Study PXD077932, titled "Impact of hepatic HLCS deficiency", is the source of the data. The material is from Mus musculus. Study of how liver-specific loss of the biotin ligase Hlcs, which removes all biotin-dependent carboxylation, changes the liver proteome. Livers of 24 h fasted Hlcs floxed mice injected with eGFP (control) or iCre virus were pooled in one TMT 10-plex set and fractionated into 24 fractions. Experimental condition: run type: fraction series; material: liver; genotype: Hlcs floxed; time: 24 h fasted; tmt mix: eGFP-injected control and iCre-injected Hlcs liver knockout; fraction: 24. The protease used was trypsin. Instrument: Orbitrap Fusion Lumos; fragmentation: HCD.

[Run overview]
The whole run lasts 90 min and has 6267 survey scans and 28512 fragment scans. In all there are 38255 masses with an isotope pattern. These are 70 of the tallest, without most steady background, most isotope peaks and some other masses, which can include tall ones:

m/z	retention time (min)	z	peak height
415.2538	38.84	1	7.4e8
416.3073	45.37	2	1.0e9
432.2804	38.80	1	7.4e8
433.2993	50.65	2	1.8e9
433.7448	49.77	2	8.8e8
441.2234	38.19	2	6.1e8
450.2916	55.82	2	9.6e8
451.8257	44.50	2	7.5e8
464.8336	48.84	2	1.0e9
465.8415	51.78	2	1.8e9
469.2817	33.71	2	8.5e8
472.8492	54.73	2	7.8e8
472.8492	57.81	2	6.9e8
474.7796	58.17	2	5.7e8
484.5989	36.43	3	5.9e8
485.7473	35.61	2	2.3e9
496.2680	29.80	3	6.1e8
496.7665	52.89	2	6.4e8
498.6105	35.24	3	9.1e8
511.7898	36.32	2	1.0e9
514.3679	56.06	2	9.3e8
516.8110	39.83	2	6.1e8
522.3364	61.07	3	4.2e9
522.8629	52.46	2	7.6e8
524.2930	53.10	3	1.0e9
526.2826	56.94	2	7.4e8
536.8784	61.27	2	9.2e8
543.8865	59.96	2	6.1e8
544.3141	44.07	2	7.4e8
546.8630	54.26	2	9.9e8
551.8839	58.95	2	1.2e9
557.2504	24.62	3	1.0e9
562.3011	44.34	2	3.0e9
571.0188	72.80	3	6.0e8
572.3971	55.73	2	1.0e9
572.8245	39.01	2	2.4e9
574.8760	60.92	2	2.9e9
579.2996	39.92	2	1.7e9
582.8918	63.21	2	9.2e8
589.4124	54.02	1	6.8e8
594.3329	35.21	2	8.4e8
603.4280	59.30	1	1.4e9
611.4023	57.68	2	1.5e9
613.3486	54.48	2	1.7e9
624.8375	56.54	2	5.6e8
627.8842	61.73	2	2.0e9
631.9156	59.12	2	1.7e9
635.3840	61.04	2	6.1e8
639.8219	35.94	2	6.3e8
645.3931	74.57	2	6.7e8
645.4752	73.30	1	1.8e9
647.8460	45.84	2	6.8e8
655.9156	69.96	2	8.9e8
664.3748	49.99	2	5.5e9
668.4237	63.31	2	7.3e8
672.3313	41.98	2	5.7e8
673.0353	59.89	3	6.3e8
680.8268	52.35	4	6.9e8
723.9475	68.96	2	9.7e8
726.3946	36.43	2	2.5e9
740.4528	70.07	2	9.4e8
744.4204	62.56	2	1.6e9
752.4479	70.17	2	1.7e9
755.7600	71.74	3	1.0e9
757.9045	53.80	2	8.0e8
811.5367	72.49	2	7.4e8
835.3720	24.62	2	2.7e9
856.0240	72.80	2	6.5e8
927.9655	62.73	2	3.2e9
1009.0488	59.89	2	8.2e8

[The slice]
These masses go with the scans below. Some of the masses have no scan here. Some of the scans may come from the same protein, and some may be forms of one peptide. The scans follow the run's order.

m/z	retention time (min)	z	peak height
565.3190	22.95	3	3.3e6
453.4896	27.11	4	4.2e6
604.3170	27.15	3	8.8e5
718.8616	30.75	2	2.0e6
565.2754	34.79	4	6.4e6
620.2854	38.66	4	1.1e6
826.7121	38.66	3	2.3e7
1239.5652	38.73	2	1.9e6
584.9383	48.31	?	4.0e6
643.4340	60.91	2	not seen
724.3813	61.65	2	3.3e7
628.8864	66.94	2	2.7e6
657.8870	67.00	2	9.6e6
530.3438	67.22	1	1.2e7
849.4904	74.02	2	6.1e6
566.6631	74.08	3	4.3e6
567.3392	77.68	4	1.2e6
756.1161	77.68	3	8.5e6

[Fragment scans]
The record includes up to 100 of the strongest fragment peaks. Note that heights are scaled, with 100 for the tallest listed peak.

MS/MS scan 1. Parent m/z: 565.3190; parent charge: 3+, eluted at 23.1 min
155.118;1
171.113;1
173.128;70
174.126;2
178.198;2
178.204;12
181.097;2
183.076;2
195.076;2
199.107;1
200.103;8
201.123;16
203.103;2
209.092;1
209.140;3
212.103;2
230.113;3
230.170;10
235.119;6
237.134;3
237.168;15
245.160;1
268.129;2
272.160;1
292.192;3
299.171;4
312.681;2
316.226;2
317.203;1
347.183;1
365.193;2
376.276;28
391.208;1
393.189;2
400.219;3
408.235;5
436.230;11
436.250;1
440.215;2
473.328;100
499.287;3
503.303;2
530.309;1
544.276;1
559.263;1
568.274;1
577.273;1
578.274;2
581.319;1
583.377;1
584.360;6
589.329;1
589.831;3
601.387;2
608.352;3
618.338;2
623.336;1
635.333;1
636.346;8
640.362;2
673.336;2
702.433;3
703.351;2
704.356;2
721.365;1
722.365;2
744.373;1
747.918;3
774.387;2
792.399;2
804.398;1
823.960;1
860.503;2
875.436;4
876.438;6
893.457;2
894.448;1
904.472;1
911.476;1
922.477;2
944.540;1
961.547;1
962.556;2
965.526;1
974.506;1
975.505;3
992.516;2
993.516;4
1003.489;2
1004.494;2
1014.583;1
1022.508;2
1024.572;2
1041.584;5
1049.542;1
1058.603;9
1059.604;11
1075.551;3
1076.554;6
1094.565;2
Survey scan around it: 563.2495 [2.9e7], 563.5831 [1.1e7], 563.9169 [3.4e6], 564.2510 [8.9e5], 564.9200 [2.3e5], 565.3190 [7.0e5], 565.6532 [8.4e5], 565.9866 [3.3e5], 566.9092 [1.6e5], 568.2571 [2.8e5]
Top hit: TVAQVHPTSATQPK[TMT6plex]
Assignment confidence: secure, 99%
Protein: A-kinase anchor protein 1, mitochondrial (Akap1, O08715)
Peak labels: 171.113 is internal-VA, 173.128 is a2, 181.097 is internal-PT-H2O, 199.107 is internal-PT, 200.103 is internal-AQ, 201.123 is b2, 209.140 is internal-VH-CO, 212.103 is internal-TQ-H2O, 230.113 is internal-TQ, 230.170 is whole tag, 235.119 is internal-HP, 237.134 is internal-VH, 237.168 is y2++, 272.160 is b3, 299.171 is internal-VAQ, 365.193 is internal-QVH, 376.276 is y1, 400.219 is b4, 436.230 is internal-AQVH, 473.328 is y2, 499.287 is b5, 583.377 is y3-H2O, 584.360 is y3-NH3, 589.329 is y9-H2O++, 601.387 is y3, 608.352 is a6, 618.338 is b6-H2O, 636.346 is b6, 702.433 is y4, 860.503 is y6, 961.547 is y7, 974.506 is b10-H2O, 992.516 is b10, 1041.584 is y8-NH3, 1058.603 is y8, 1059.604 is y8 13C, 1075.551 is b11-H2O

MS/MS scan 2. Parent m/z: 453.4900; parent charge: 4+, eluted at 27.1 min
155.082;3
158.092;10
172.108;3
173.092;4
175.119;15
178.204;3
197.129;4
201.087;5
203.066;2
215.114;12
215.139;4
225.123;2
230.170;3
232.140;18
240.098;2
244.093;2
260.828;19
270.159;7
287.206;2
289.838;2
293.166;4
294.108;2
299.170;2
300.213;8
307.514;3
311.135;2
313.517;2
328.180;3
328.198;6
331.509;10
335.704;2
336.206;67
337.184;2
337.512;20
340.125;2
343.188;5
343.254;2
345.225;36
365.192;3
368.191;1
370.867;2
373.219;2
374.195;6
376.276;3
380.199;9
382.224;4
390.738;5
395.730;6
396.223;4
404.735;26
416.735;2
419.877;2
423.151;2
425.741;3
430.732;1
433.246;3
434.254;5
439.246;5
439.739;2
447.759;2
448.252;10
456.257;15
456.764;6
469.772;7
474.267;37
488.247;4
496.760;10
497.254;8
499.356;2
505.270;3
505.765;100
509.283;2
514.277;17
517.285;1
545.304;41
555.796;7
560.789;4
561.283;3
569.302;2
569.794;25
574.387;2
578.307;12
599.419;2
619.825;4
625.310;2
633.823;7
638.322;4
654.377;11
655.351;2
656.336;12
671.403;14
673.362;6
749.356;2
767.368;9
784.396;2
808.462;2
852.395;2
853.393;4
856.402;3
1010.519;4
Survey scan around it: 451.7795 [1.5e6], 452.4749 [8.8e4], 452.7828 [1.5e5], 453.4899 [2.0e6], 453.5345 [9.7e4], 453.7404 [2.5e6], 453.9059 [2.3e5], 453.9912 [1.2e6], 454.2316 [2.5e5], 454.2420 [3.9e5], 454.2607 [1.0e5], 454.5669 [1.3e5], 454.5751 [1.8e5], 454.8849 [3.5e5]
Top hit: [TMT6plex]-LRGDHSDQQAELGR
Assignment confidence: secure, 99%
Protein: Peroxisomal acyl-coenzyme A oxidase 3 (Acox3, Q9EPL9)
Peak labels: 158.092 is y1-NH3, 173.092 is internal-AE-CO, 175.119 is y1, 201.087 is internal-AE, 203.066 is internal-SD, 215.114 is y2-NH3, 230.170 is whole tag, 232.140 is y2, 244.093 is internal-DQ, 270.159 is b5+++, 299.170 is b6+++, 328.180 is y6-H2O++, 328.198 is y3-NH3, 336.206 is b4++, 337.184 is y6++, 337.512 is b7+++, 340.125 is internal-DHS, 343.254 is b1, 345.225 is y3, 380.199 is b8+++, 395.730 is b5-H2O++, 396.223 is b5-NH3++, 404.735 is b5++, 439.246 is b6-H2O++, 439.739 is b6-NH3++, 448.252 is b6++, 456.257 is y4-H2O, 474.267 is y4, 496.760 is b7-H2O++, 497.254 is b7-NH3++, 499.356 is b2, 505.765 is b7++, 545.304 is y5, 560.789 is b8-H2O++, 561.283 is b8-NH3++, 569.794 is b8++, 625.310 is b9-NH3++, 633.823 is b9++, 654.377 is b4-NH3, 655.351 is y6-H2O, 656.336 is y6-NH3, 671.403 is b4, 673.362 is y6, 784.396 is y7-NH3, 808.462 is b5, 1010.519 is b7

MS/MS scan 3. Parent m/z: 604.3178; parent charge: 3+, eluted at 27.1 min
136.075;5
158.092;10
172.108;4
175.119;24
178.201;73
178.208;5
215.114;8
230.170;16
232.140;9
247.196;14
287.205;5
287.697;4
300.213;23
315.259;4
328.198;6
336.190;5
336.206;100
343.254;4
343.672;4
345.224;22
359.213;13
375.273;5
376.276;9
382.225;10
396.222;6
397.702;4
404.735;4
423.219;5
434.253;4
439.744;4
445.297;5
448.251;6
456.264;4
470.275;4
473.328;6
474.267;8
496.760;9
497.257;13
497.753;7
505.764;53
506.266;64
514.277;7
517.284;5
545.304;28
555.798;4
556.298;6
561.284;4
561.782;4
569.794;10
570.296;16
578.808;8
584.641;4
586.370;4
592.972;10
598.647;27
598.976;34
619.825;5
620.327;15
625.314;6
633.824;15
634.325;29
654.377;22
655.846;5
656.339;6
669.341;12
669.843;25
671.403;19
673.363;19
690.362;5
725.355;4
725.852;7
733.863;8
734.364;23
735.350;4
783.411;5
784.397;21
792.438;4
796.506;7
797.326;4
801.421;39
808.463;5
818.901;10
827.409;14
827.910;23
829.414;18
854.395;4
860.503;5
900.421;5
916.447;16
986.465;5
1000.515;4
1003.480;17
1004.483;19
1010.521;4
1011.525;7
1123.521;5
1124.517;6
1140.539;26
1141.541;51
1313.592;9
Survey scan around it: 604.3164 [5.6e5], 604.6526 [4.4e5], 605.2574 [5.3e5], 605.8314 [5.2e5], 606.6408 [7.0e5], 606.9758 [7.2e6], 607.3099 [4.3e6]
The same neutral mass as scan 2, at another charge and at about the same time. Shared peaks include that scan's b8++, b9++, y1, y2, y3, y4, y5 and y6.
Top hit: [TMT6plex]-LRGDHSDQQAELGR
Assignment confidence: secure, 99%
Protein: Peroxisomal acyl-coenzyme A oxidase 3 (Acox3, Q9EPL9)
Peak labels: 158.092 is y1-NH3, 175.119 is y1, 215.114 is y2-NH3, 230.170 is whole tag, 232.140 is y2, 315.259 is a1, 328.198 is y3-NH3, 336.206 is b4++, 343.254 is b1, 345.224 is y3, 396.222 is b5-NH3++, 404.735 is b5++, 448.251 is b6++, 474.267 is y4, 496.760 is b7-H2O++, 505.764 is b7++, 506.266 is b7++ 13C, 545.304 is y5, 561.284 is b8-NH3++, 561.782 is b8-NH3++ 13C, 569.794 is b8++, 598.647 is precursor-NH3+++, 598.976 is precursor-NH3+++ 13C, 625.314 is b9-NH3++, 633.824 is b9++, 654.377 is b4-NH3, 656.339 is y6-NH3, 669.341 is b10++, 671.403 is b4, 673.363 is y6, 725.355 is b11-NH3++, 725.852 is b11-NH3++ 13C, 733.863 is b11++, 783.411 is y7-H2O, 784.397 is y7-NH3, 801.421 is y7, 808.463 is b5, 916.447 is y8, 1003.480 is y9, 1004.483 is y9 13C, 1010.521 is b7, 1123.521 is y10-NH3, 1124.517 is y10-NH3 13C, 1140.539 is y10

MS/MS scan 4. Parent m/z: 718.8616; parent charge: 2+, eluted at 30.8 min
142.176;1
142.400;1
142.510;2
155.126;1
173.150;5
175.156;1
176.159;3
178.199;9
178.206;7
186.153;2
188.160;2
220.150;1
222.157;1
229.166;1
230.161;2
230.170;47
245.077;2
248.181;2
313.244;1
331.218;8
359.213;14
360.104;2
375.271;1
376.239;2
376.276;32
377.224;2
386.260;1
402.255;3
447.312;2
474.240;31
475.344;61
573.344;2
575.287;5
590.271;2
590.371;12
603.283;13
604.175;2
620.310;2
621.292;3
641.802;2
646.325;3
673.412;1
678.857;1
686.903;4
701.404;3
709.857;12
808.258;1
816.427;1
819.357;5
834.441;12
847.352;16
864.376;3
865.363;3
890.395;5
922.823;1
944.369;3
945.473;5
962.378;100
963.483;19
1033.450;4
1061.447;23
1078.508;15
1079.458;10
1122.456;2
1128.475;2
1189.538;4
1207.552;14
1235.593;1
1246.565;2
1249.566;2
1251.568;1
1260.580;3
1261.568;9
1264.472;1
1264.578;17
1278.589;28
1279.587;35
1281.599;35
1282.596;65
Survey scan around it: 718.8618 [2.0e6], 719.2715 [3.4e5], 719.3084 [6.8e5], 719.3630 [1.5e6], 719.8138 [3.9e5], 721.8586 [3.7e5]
Top hit: [TMT6plex]-EDEDEDVK[TMT6plex]
Assignment confidence: secure, 99%
Protein: Eukaryotic translation initiation factor 3 subunit J-A (Eif3j1, Q3UGC7) (or a close relative)
Peak labels: 230.170 is whole tag, 245.077 is internal-DE, 331.218 is a1, 359.213 is b1, 360.104 is internal-DED, 376.276 is y1, 474.240 is b2, 475.344 is y2, 573.344 is y3-NH3, 575.287 is a3, 590.371 is y3, 603.283 is b3, 701.404 is y4-H2O, 709.857 is precursor-H2O++, 816.427 is y5-H2O, 819.357 is a5, 834.441 is y5, 847.352 is b5, 944.369 is b6-H2O, 945.473 is y6-H2O, 962.378 is b6, 963.483 is y6, 1033.450 is a7, 1061.447 is b7, 1078.508 is y7

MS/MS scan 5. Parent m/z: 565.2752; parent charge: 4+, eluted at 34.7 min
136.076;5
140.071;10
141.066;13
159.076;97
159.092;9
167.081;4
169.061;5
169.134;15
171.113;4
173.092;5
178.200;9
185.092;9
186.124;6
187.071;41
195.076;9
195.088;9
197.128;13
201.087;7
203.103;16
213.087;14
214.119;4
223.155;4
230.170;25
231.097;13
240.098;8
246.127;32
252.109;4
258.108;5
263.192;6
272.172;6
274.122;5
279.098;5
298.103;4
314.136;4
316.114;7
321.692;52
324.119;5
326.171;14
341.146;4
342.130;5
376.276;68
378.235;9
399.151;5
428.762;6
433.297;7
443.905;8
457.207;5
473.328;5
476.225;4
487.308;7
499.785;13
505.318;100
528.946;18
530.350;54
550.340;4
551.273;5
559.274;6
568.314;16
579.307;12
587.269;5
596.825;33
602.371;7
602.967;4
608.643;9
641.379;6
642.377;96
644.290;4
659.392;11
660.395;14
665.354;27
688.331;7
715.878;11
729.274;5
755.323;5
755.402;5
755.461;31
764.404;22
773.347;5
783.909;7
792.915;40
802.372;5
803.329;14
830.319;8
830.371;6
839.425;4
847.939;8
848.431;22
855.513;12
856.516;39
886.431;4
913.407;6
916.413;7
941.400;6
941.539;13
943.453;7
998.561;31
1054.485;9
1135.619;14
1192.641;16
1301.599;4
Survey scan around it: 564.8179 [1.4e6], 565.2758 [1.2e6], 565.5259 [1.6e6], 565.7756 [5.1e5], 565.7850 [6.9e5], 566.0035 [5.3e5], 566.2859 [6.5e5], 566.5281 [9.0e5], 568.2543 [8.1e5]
Top hit: DAETEQGPTHGHGWLHEK[TMT6plex]
Assignment confidence: secure, 99%
Protein: Kininogen-1 (Kng1, O08677)
Peak labels: 159.076 is a2, 159.092 is Imm-W, 169.061 is b2-H2O, 173.092 is internal-AE-CO, 187.071 is b2, 195.088 is internal-HG, 201.087 is internal-AE, 203.103 is internal-ET-CO, 213.087 is internal-ET-H2O, 230.170 is whole tag, 231.097 is internal-ET, 240.098 is internal-EQ-H2O, 252.109 is internal-GHG, 258.108 is internal-EQ, 298.103 is b3-H2O, 316.114 is b3, 321.692 is y3++, 376.276 is y1, 378.235 is y4++, 399.151 is b4-H2O, 443.905 is y9+++, 487.308 is y2-H2O, 499.785 is y6++, 505.318 is y2, 528.946 is y12+++, 568.314 is y7++, 587.269 is internal-PTHGHG, 596.825 is y8++, 642.377 is y3, 665.354 is y9++, 715.878 is y10++, 755.402 is y11-H2O++, 755.461 is y4, 764.404 is y11++, 783.909 is y12-H2O++, 792.915 is y12++, 847.939 is y13-H2O++, 848.431 is y13-NH3++, 941.539 is y5, 998.561 is y6, 1135.619 is y7, 1192.641 is y8

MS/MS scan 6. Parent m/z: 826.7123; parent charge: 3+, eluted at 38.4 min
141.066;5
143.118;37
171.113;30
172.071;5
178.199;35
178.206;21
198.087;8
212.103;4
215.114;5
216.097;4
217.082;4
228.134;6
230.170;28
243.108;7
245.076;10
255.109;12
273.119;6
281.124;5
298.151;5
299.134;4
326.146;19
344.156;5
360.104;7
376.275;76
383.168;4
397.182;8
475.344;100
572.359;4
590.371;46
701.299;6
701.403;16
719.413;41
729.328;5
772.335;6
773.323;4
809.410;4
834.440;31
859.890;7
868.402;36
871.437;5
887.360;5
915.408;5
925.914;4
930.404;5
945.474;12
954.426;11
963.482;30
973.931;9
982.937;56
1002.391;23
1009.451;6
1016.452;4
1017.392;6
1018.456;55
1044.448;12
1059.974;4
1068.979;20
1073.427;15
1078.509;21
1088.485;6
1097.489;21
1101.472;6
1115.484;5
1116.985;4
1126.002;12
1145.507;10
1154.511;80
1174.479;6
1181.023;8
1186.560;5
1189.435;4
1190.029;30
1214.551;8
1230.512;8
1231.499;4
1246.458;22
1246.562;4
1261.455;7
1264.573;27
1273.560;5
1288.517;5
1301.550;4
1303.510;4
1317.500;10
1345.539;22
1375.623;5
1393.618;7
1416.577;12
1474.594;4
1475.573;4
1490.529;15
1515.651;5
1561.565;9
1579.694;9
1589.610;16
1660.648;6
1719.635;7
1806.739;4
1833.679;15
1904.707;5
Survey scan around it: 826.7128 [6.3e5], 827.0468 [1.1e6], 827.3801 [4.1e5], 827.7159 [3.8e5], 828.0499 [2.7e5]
Against scan 4, this peptide measures about 1041.41 Da heavier. The peaks in common include scan 4's y1, y2, y3, y5, y6 and y7. Moved by the same mass: that scan's b2 to 1515.651 (b16 here).
Top hit: VAGGGTAGGDRWEGEDEDEDVK[TMT6plex]
Assignment confidence: secure, 99%
Protein: Eukaryotic translation initiation factor 3 subunit J-A (Eif3j1, Q3UGC7) (or a close relative)
Peak labels: 143.118 is a2, 171.113 is b2, 172.071 is internal-GGG, 198.087 is internal-GGT-H2O, 216.097 is internal-GGT, 217.082 is internal-ED-CO, 228.134 is b3, 230.170 is whole tag, 243.108 is internal-AGGG, 245.076 is internal-ED, 273.119 is internal-GGGT, 360.104 is internal-DED, 376.275 is y1, 475.344 is y2, 572.359 is y3-H2O, 590.371 is y3, 701.403 is y4-H2O, 719.413 is y4, 834.440 is y5, 859.890 is y12-NH3++, 868.402 is y12++, 925.914 is y13++, 945.474 is y6-H2O, 954.426 is y14++, 963.482 is y6, 973.931 is y15-H2O++, 982.937 is y15++, 1002.391 is b20++, 1009.451 is y16-H2O++, 1018.456 is y16++, 1059.974 is y17-H2O++, 1068.979 is y17++, 1078.509 is y7, 1088.485 is y18-H2O++, 1097.489 is y18++, 1116.985 is y19-H2O++, 1126.002 is y19++, 1145.507 is y20-H2O++, 1154.511 is y20++, 1181.023 is y21-H2O++, 1186.560 is a13, 1190.029 is y21++, 1214.551 is b13, 1246.562 is y9-H2O, 1264.573 is y9, 1393.618 is y10, 1515.651 is b16, 1579.694 is y11

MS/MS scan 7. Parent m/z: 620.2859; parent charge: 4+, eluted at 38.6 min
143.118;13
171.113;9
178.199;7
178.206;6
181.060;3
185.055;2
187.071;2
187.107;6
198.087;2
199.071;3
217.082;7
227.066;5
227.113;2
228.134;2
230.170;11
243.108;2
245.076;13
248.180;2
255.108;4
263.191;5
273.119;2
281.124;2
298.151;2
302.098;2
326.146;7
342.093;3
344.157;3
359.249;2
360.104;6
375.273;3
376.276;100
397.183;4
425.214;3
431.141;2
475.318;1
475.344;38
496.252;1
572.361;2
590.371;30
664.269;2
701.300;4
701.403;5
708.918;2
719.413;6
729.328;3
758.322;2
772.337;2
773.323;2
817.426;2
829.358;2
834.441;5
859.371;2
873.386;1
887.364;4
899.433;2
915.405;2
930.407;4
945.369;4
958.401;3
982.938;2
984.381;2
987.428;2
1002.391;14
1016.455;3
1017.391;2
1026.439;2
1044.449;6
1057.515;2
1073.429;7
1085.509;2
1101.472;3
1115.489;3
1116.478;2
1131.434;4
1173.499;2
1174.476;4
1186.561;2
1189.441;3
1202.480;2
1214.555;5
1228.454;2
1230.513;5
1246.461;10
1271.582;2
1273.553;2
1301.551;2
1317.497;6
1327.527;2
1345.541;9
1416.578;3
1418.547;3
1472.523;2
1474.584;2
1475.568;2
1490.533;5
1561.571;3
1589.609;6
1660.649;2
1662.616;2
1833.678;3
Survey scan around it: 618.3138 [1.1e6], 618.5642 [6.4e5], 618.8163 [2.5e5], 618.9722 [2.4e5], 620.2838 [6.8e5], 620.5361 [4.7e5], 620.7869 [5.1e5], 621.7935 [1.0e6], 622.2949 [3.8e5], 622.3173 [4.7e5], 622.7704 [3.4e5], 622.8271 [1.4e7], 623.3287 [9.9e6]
Same neutral mass as scan 6, at another charge and at about the same time. Recurring here: that scan's b13, b20++, y1, y2, y3, y4, y5 and y15++.
Top hit: VAGGGTAGGDRWEGEDEDEDVK[TMT6plex]
Assignment confidence: secure, 99%
Protein: Eukaryotic translation initiation factor 3 subunit J-A (Eif3j1, Q3UGC7) (or a close relative)
Peak labels: 143.118 is a2, 171.113 is b2, 187.071 is internal-EG, 217.082 is internal-ED-CO, 227.066 is internal-ED-H2O, 228.134 is b3, 230.170 is whole tag, 243.108 is internal-AGGG, 245.076 is internal-ED, 273.119 is internal-GGGT, 302.098 is internal-GED, 342.093 is internal-DED-H2O, 359.249 is y1-NH3, 360.104 is internal-DED, 376.276 is y1, 425.214 is b6-H2O, 431.141 is internal-EGED, 475.344 is y2, 496.252 is b7-H2O, 572.361 is y3-H2O, 590.371 is y3, 701.403 is y4-H2O, 719.413 is y4, 758.322 is b16++, 834.441 is y5, 899.433 is b11, 982.938 is y15++, 1002.391 is b20++, 1057.515 is a12, 1085.509 is b12, 1186.561 is a13, 1214.555 is b13, 1271.582 is b14

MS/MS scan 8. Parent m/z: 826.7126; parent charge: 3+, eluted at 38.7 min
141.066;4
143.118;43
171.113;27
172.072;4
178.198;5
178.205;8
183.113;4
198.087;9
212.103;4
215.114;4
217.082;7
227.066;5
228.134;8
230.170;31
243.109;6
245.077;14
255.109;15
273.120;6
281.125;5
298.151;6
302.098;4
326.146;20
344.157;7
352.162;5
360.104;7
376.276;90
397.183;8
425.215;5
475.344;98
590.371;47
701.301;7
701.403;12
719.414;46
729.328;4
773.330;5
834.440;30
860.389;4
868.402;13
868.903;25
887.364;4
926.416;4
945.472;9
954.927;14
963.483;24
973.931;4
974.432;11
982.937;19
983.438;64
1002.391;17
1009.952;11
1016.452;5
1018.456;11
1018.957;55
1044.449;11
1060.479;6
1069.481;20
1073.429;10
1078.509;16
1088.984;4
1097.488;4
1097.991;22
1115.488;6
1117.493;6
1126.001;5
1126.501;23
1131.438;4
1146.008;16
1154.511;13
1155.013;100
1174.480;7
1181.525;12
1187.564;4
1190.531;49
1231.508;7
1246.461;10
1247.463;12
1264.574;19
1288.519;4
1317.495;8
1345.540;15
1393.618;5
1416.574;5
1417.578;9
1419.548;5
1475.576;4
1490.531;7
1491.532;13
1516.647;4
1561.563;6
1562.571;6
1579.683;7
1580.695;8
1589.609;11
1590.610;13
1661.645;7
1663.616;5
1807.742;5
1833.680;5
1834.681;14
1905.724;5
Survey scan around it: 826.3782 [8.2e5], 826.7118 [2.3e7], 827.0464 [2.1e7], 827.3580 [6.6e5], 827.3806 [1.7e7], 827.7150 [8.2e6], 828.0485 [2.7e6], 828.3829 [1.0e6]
Same precursor as scan 6 and at about the same time. Recurring here: scan 6's y10, y11, y12++, y15++, y16++, y18++, y19++ and y20++.
Top hit: VAGGGTAGGDRWEGEDEDEDVK[TMT6plex]
Assignment confidence: secure, 99%
Protein: Eukaryotic translation initiation factor 3 subunit J-A (Eif3j1, Q3UGC7) (or a close relative)
Peak labels: 143.118 is a2, 171.113 is b2, 172.072 is internal-GGG, 217.082 is internal-ED-CO, 227.066 is internal-ED-H2O, 228.134 is b3, 230.170 is whole tag, 243.109 is internal-AGGG, 245.077 is internal-ED, 273.120 is internal-GGGT, 302.098 is internal-GED, 360.104 is internal-DED, 376.276 is y1, 425.215 is b6-H2O, 475.344 is y2, 590.371 is y3, 701.403 is y4-H2O, 719.414 is y4, 834.440 is y5, 868.402 is y12++, 868.903 is y12++ 13C, 945.472 is y6-H2O, 963.483 is y6, 973.931 is y15-H2O++, 974.432 is y15-NH3++, 982.937 is y15++, 1002.391 is b20++, 1018.456 is y16++, 1078.509 is y7, 1088.984 is y18-NH3++, 1097.488 is y18++, 1117.493 is y19-NH3++, 1126.001 is y19++, 1146.008 is y20-NH3++, 1154.511 is y20++, 1181.525 is y21-NH3++, 1190.531 is y8-NH3, 1264.574 is y9, 1393.618 is y10, 1579.683 is y11, 1580.695 is y11 13C

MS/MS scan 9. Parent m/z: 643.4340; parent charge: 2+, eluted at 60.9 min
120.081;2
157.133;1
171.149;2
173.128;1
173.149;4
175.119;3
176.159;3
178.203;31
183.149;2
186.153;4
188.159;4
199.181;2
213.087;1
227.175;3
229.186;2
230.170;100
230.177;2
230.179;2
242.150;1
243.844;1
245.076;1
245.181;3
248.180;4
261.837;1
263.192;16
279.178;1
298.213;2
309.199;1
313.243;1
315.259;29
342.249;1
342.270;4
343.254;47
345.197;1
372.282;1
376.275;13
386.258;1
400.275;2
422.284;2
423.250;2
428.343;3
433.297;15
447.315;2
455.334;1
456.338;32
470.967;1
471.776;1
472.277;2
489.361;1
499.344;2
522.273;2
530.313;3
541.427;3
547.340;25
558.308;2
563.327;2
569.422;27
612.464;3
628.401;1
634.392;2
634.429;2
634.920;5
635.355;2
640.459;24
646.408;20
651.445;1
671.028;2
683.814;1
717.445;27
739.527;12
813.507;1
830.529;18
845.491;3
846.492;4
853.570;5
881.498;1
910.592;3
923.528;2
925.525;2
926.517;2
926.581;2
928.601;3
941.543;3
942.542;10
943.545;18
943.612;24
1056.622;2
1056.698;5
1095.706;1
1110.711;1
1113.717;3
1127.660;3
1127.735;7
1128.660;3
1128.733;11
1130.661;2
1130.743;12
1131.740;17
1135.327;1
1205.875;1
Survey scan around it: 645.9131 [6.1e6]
Top hit: [TMT6plex]-ILLAVNGK[TMT6plex]
Assignment confidence: uncertain, 50%
Alternatives: [TMT6plex]-IILAVNGK[TMT6plex] [uncertain, 50%]
I/L variants: identical fragment masses.
Protein: Membrane-associated progesterone receptor component 2 (Pgrmc2, Q80UU9) (or a close relative)
Peak labels for the leading candidate: 199.181 is internal-LL-CO, 227.175 is internal-LL, 230.170 is whole tag, 298.213 is internal-LLA, 315.259 is a1, 343.254 is b1, 376.275 is y1, 428.343 is a2, 433.297 is y2, 456.338 is b2, 530.313 is y3-NH3, 541.427 is a3, 547.340 is y3, 569.422 is b3, 612.464 is a4, 628.401 is y4-H2O, 634.429 is precursor-H2O++, 634.920 is precursor-NH3++, 640.459 is b4, 646.408 is y4, 717.445 is y5, 739.527 is b5, 813.507 is y6-NH3, 830.529 is y6, 853.570 is b6, 910.592 is b7, 926.581 is y7-NH3, 943.612 is y7

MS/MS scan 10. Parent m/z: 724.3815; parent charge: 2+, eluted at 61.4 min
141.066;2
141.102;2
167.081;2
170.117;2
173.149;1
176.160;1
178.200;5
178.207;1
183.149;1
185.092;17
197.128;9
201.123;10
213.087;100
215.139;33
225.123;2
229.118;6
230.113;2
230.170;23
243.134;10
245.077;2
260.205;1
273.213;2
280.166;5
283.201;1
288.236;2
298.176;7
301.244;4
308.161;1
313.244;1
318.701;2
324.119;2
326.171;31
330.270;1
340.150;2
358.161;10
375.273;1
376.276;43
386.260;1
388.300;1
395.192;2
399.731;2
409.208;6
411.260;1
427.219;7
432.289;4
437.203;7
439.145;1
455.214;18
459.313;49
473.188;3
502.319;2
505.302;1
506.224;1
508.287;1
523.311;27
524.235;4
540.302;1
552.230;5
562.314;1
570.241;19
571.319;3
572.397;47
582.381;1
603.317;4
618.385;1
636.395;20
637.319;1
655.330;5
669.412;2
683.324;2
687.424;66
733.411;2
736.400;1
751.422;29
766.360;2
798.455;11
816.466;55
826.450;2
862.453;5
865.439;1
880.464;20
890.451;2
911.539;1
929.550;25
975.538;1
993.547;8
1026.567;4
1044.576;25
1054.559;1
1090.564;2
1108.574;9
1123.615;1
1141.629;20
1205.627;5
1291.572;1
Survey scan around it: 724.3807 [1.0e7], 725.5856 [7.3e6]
Top hit: no confident match

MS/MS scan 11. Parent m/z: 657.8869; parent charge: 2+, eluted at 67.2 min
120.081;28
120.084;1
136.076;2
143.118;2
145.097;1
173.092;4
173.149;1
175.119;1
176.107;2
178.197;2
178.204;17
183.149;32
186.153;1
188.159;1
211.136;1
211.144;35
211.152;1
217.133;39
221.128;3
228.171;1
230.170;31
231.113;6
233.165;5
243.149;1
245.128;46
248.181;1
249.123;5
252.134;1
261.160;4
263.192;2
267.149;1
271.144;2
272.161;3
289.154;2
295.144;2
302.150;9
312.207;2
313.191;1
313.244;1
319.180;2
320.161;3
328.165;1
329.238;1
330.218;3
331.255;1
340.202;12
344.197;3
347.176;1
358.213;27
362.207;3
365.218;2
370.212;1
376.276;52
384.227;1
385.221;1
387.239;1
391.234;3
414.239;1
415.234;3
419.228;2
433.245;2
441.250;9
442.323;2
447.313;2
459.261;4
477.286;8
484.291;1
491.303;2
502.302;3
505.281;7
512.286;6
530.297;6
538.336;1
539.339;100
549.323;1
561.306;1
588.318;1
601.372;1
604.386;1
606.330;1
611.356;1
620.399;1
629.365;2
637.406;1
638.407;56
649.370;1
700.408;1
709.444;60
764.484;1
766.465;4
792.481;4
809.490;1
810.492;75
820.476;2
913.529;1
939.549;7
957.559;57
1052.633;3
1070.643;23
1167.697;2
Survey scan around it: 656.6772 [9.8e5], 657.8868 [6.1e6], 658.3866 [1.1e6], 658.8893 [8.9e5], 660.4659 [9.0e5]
Top hit: FPLFTAVYK[TMT6plex]
Assignment confidence: secure, 99%
Protein: Glycerol-3-phosphate dehydrogenase [NAD(+)], cytoplasmic (Gpd1, P13707)
Peak labels: 120.081 is Imm-F, 136.076 is Imm-Y, 145.097 is internal-TA-CO, 173.092 is internal-TA, 183.149 is internal-PL-CO, 211.144 is internal-PL, 217.133 is a2, 221.128 is internal-FT-CO, 230.170 is whole tag, 231.113 is internal-FT-H2O, 233.165 is internal-LF-CO, 245.128 is b2, 249.123 is internal-FT, 261.160 is internal-LF, 272.161 is internal-TAV, 302.150 is internal-FTA-H2O, 320.161 is internal-FTA, 330.218 is a3, 340.202 is b3-H2O, 344.197 is internal-LFT-H2O, 358.213 is b3, 362.207 is internal-LFT, 376.276 is y1, 419.228 is internal-FTAV, 433.245 is internal-LFTA, 459.261 is internal-PLFT, 477.286 is a4, 505.281 is b4, 530.297 is internal-PLFTA, 539.339 is y2, 588.318 is b5-H2O, 606.330 is b5, 620.399 is y3-H2O, 629.365 is internal-PLFTAV, 638.407 is y3, 649.370 is precursor-NH3++, 709.444 is y4, 792.481 is y5-H2O, 810.492 is y5, 939.549 is y6-H2O, 957.559 is y6, 1052.633 is y7-H2O, 1070.643 is y7, 1167.697 is y8

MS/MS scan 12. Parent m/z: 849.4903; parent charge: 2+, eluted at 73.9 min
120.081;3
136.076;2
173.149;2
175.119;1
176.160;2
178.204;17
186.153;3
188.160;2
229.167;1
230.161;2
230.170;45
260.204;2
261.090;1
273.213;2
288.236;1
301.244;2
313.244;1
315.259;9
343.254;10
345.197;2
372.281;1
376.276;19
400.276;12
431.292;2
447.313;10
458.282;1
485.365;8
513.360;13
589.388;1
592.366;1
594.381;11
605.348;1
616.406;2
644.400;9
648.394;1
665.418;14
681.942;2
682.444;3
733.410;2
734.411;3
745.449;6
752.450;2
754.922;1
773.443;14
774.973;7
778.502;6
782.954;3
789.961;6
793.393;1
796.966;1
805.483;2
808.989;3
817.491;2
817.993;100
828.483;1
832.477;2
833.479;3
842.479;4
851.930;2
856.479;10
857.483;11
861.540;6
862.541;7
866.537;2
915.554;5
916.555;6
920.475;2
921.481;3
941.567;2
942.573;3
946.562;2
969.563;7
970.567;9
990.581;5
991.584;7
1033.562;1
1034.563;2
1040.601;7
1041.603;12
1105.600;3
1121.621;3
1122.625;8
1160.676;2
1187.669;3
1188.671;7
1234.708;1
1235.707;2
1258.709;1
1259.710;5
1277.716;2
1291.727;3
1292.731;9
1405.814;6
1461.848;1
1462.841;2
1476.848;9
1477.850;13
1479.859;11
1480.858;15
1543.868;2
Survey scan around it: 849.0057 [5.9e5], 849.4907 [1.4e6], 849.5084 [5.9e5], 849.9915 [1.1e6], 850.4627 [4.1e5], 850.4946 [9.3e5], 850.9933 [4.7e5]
Top hit: [TMT6plex]-LGLMEM[Oxidation]IAFAK[TMT6plex]
Assignment confidence: secure, 99%
Protein: Glycerol-3-phosphate dehydrogenase [NAD(+)], cytoplasmic (Gpd1, P13707) (or a close relative)
Peak labels: 120.081 is Imm-F, 230.170 is whole tag, 315.259 is a1, 343.254 is b1, 372.281 is a2, 376.276 is y1, 400.276 is b2, 447.313 is y2, 485.365 is a3, 513.360 is b3, 594.381 is y3, 616.406 is a4, 644.400 is b4, 648.394 is y4-NH3, 665.418 is y4, 745.449 is a5, 773.443 is b5, 778.502 is y5, 817.491 is precursor-CH4SO++, 856.479 is b6-CH4SO, 857.483 is b6-CH4SO 13C, 861.540 is y6-CH4SO, 920.475 is b6, 969.563 is b7-CH4SO, 970.567 is b7-CH4SO 13C, 990.581 is y7-CH4SO, 1033.562 is b7, 1040.601 is b8-CH4SO, 1121.621 is y8-CH4SO, 1187.669 is b9-CH4SO, 1234.708 is y9-CH4SO, 1258.709 is b10-CH4SO, 1291.727 is y10-CH4SO

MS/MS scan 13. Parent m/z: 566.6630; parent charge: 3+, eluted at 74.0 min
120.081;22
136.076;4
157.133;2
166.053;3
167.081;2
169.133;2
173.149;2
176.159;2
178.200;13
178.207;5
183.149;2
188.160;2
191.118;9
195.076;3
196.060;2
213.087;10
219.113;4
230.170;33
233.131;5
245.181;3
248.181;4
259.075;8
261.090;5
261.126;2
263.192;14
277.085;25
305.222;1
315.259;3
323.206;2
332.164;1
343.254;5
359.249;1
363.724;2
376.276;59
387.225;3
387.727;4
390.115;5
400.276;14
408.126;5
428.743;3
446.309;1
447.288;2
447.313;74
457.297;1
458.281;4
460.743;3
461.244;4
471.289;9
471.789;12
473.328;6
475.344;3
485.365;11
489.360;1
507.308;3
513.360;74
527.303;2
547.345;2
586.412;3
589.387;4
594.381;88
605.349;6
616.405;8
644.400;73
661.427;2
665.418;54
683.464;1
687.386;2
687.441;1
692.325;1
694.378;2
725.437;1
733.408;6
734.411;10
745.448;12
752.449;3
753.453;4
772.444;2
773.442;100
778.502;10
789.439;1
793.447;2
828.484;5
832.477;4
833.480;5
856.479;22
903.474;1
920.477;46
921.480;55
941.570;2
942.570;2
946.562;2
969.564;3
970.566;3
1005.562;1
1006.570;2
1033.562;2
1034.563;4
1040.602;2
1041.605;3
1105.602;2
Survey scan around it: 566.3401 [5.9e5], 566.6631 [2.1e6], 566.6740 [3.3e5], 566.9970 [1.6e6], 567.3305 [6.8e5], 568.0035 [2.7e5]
The same neutral mass as scan 12, in a different charge state and at about the same time. Shared peaks include that scan's b5, b6, b7, y1, y2, y3, y4 and y5.
Top hit: [TMT6plex]-LGLMEM[Oxidation]IAFAK[TMT6plex]
Assignment confidence: secure, 99%
Protein: Glycerol-3-phosphate dehydrogenase [NAD(+)], cytoplasmic (Gpd1, P13707) (or a close relative)
Peak labels: 120.081 is Imm-F, 191.118 is internal-AF-CO, 219.113 is internal-AF, 230.170 is whole tag, 233.131 is internal-M[Oxidation]I-CO, 259.075 is internal-EM[Oxidation]-H2O, 261.090 is internal-ME, 261.126 is internal-M[Oxidation]I, 277.085 is internal-EM[Oxidation], 315.259 is a1, 332.164 is internal-M[Oxidation]IA, 343.254 is b1, 359.249 is y1-NH3, 376.276 is y1, 390.115 is internal-MEM[Oxidation]-H2O, 400.276 is b2, 408.126 is internal-MEM[Oxidation], 447.313 is y2, 485.365 is a3, 513.360 is b3, 594.381 is y3, 616.405 is a4, 644.400 is b4, 665.418 is y4, 745.448 is a5, 773.442 is b5, 778.502 is y5, 856.479 is b6-CH4SO, 920.477 is b6, 969.564 is b7-CH4SO, 970.566 is b7-CH4SO 13C, 1005.562 is a7, 1006.570 is a7 13C, 1033.562 is b7, 1040.602 is b8-CH4SO

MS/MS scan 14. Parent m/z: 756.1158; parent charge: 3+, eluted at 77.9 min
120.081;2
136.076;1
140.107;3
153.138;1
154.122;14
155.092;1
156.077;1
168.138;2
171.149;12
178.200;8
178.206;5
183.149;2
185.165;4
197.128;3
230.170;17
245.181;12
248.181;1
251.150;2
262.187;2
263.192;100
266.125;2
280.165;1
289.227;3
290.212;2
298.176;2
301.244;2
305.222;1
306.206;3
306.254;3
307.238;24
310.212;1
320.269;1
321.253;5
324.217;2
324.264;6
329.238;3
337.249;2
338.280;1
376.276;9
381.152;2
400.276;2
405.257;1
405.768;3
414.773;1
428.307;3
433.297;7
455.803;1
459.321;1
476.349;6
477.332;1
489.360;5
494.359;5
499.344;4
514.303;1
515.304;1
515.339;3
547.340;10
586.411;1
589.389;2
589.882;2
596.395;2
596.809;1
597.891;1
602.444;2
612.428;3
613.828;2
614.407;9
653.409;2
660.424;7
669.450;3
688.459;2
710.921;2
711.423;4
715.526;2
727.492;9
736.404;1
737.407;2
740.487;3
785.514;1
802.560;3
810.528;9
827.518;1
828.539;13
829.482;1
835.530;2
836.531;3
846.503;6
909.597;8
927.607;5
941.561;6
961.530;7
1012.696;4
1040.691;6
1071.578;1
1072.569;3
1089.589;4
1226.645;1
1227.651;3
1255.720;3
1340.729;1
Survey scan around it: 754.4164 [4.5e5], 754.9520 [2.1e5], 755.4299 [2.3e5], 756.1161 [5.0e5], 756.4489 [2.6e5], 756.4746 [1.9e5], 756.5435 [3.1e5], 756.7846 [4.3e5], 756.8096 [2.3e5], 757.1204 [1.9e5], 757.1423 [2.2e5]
Top hit: [TMT6plex]-VVSVLTVLHQDWLNGK[TMT6plex]
Assignment confidence: secure, 99%
Protein: Anti-dectin-1 15E2 heavy chain (A0A097PUH2)
Peak labels: 230.170 is whole tag, 301.244 is a1, 329.238 is b1, 376.276 is y1, 381.152 is internal-HQD, 428.307 is b2, 433.297 is y2, 515.339 is b3, 547.340 is y3, 586.411 is a4, 596.395 is b4-H2O, 613.828 is y8++, 614.407 is b4, 653.409 is b10++, 660.424 is y4, 710.921 is b11++, 711.423 is b11++ 13C, 727.492 is b5, 810.528 is b6-H2O, 828.539 is b6, 829.482 is y5-NH3, 846.503 is y5, 909.597 is b7-H2O, 927.607 is b7, 961.530 is y6, 1012.696 is a8, 1040.691 is b8, 1071.578 is y7-H2O, 1072.569 is y7-NH3, 1089.589 is y7, 1226.645 is y8

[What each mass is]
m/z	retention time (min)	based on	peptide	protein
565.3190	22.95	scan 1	TVAQVHPTSATQPK[TMT6plex]	Akap1
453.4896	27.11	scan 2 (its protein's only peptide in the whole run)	[TMT6plex]-LRGDHSDQQAELGR	Acox3 (rests on one peptide)
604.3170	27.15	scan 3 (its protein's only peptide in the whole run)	[TMT6plex]-LRGDHSDQQAELGR	Acox3 (rests on one peptide)
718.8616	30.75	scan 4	[TMT6plex]-EDEDEDVK[TMT6plex]	Eif3j1 (or a close relative)
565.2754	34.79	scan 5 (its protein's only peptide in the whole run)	DAETEQGPTHGHGWLHEK[TMT6plex]	Kng1 (rests on one peptide)
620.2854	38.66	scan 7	VAGGGTAGGDRWEGEDEDEDVK[TMT6plex]	Eif3j1 (or a close relative)
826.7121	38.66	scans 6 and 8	VAGGGTAGGDRWEGEDEDEDVK[TMT6plex]	Eif3j1 (or a close relative)
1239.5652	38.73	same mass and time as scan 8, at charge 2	VAGGGTAGGDRWEGEDEDEDVK[TMT6plex]	Eif3j1 (or a close relative)
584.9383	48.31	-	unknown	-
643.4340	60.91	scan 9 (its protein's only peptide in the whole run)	[TMT6plex]-ILLAVNGK[TMT6plex] (I or L uncertain)	Pgrmc2 (or a close relative) (rests on one peptide)
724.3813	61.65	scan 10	unknown	-
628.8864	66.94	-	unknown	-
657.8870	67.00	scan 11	FPLFTAVYK[TMT6plex]	Gpd1
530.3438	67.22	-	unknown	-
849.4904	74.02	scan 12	[TMT6plex]-LGLMEM[Oxidation]IAFAK[TMT6plex]	Gpd1 (or a close relative)
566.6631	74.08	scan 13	[TMT6plex]-LGLMEM[Oxidation]IAFAK[TMT6plex]	Gpd1 (or a close relative)
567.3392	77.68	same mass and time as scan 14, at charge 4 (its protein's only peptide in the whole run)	[TMT6plex]-VVSVLTVLHQDWLNGK[TMT6plex]	Anti-dectin-1 15E2 heavy chain (A0A097PUH2) (rests on one peptide)
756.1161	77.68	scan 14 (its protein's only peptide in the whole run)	[TMT6plex]-VVSVLTVLHQDWLNGK[TMT6plex]	Anti-dectin-1 15E2 heavy chain (A0A097PUH2) (rests on one peptide)

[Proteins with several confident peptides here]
- Scans 4, 6, 7 and 8: 2 peptides of Eukaryotic translation initiation factor 3 subunit J-A (Eif3j1, Q3UGC7). These scans cover residues 31-52 of its 261 residues. Each could also come from a close relative.
- Scans 11, 12 and 13: 2 peptides of Glycerol-3-phosphate dehydrogenase [NAD(+)], cytoplasmic (Gpd1, P13707). These scans cover residues 230-240 and 319-327 of its 349 residues. 1 of the peptides could also come from a close relative.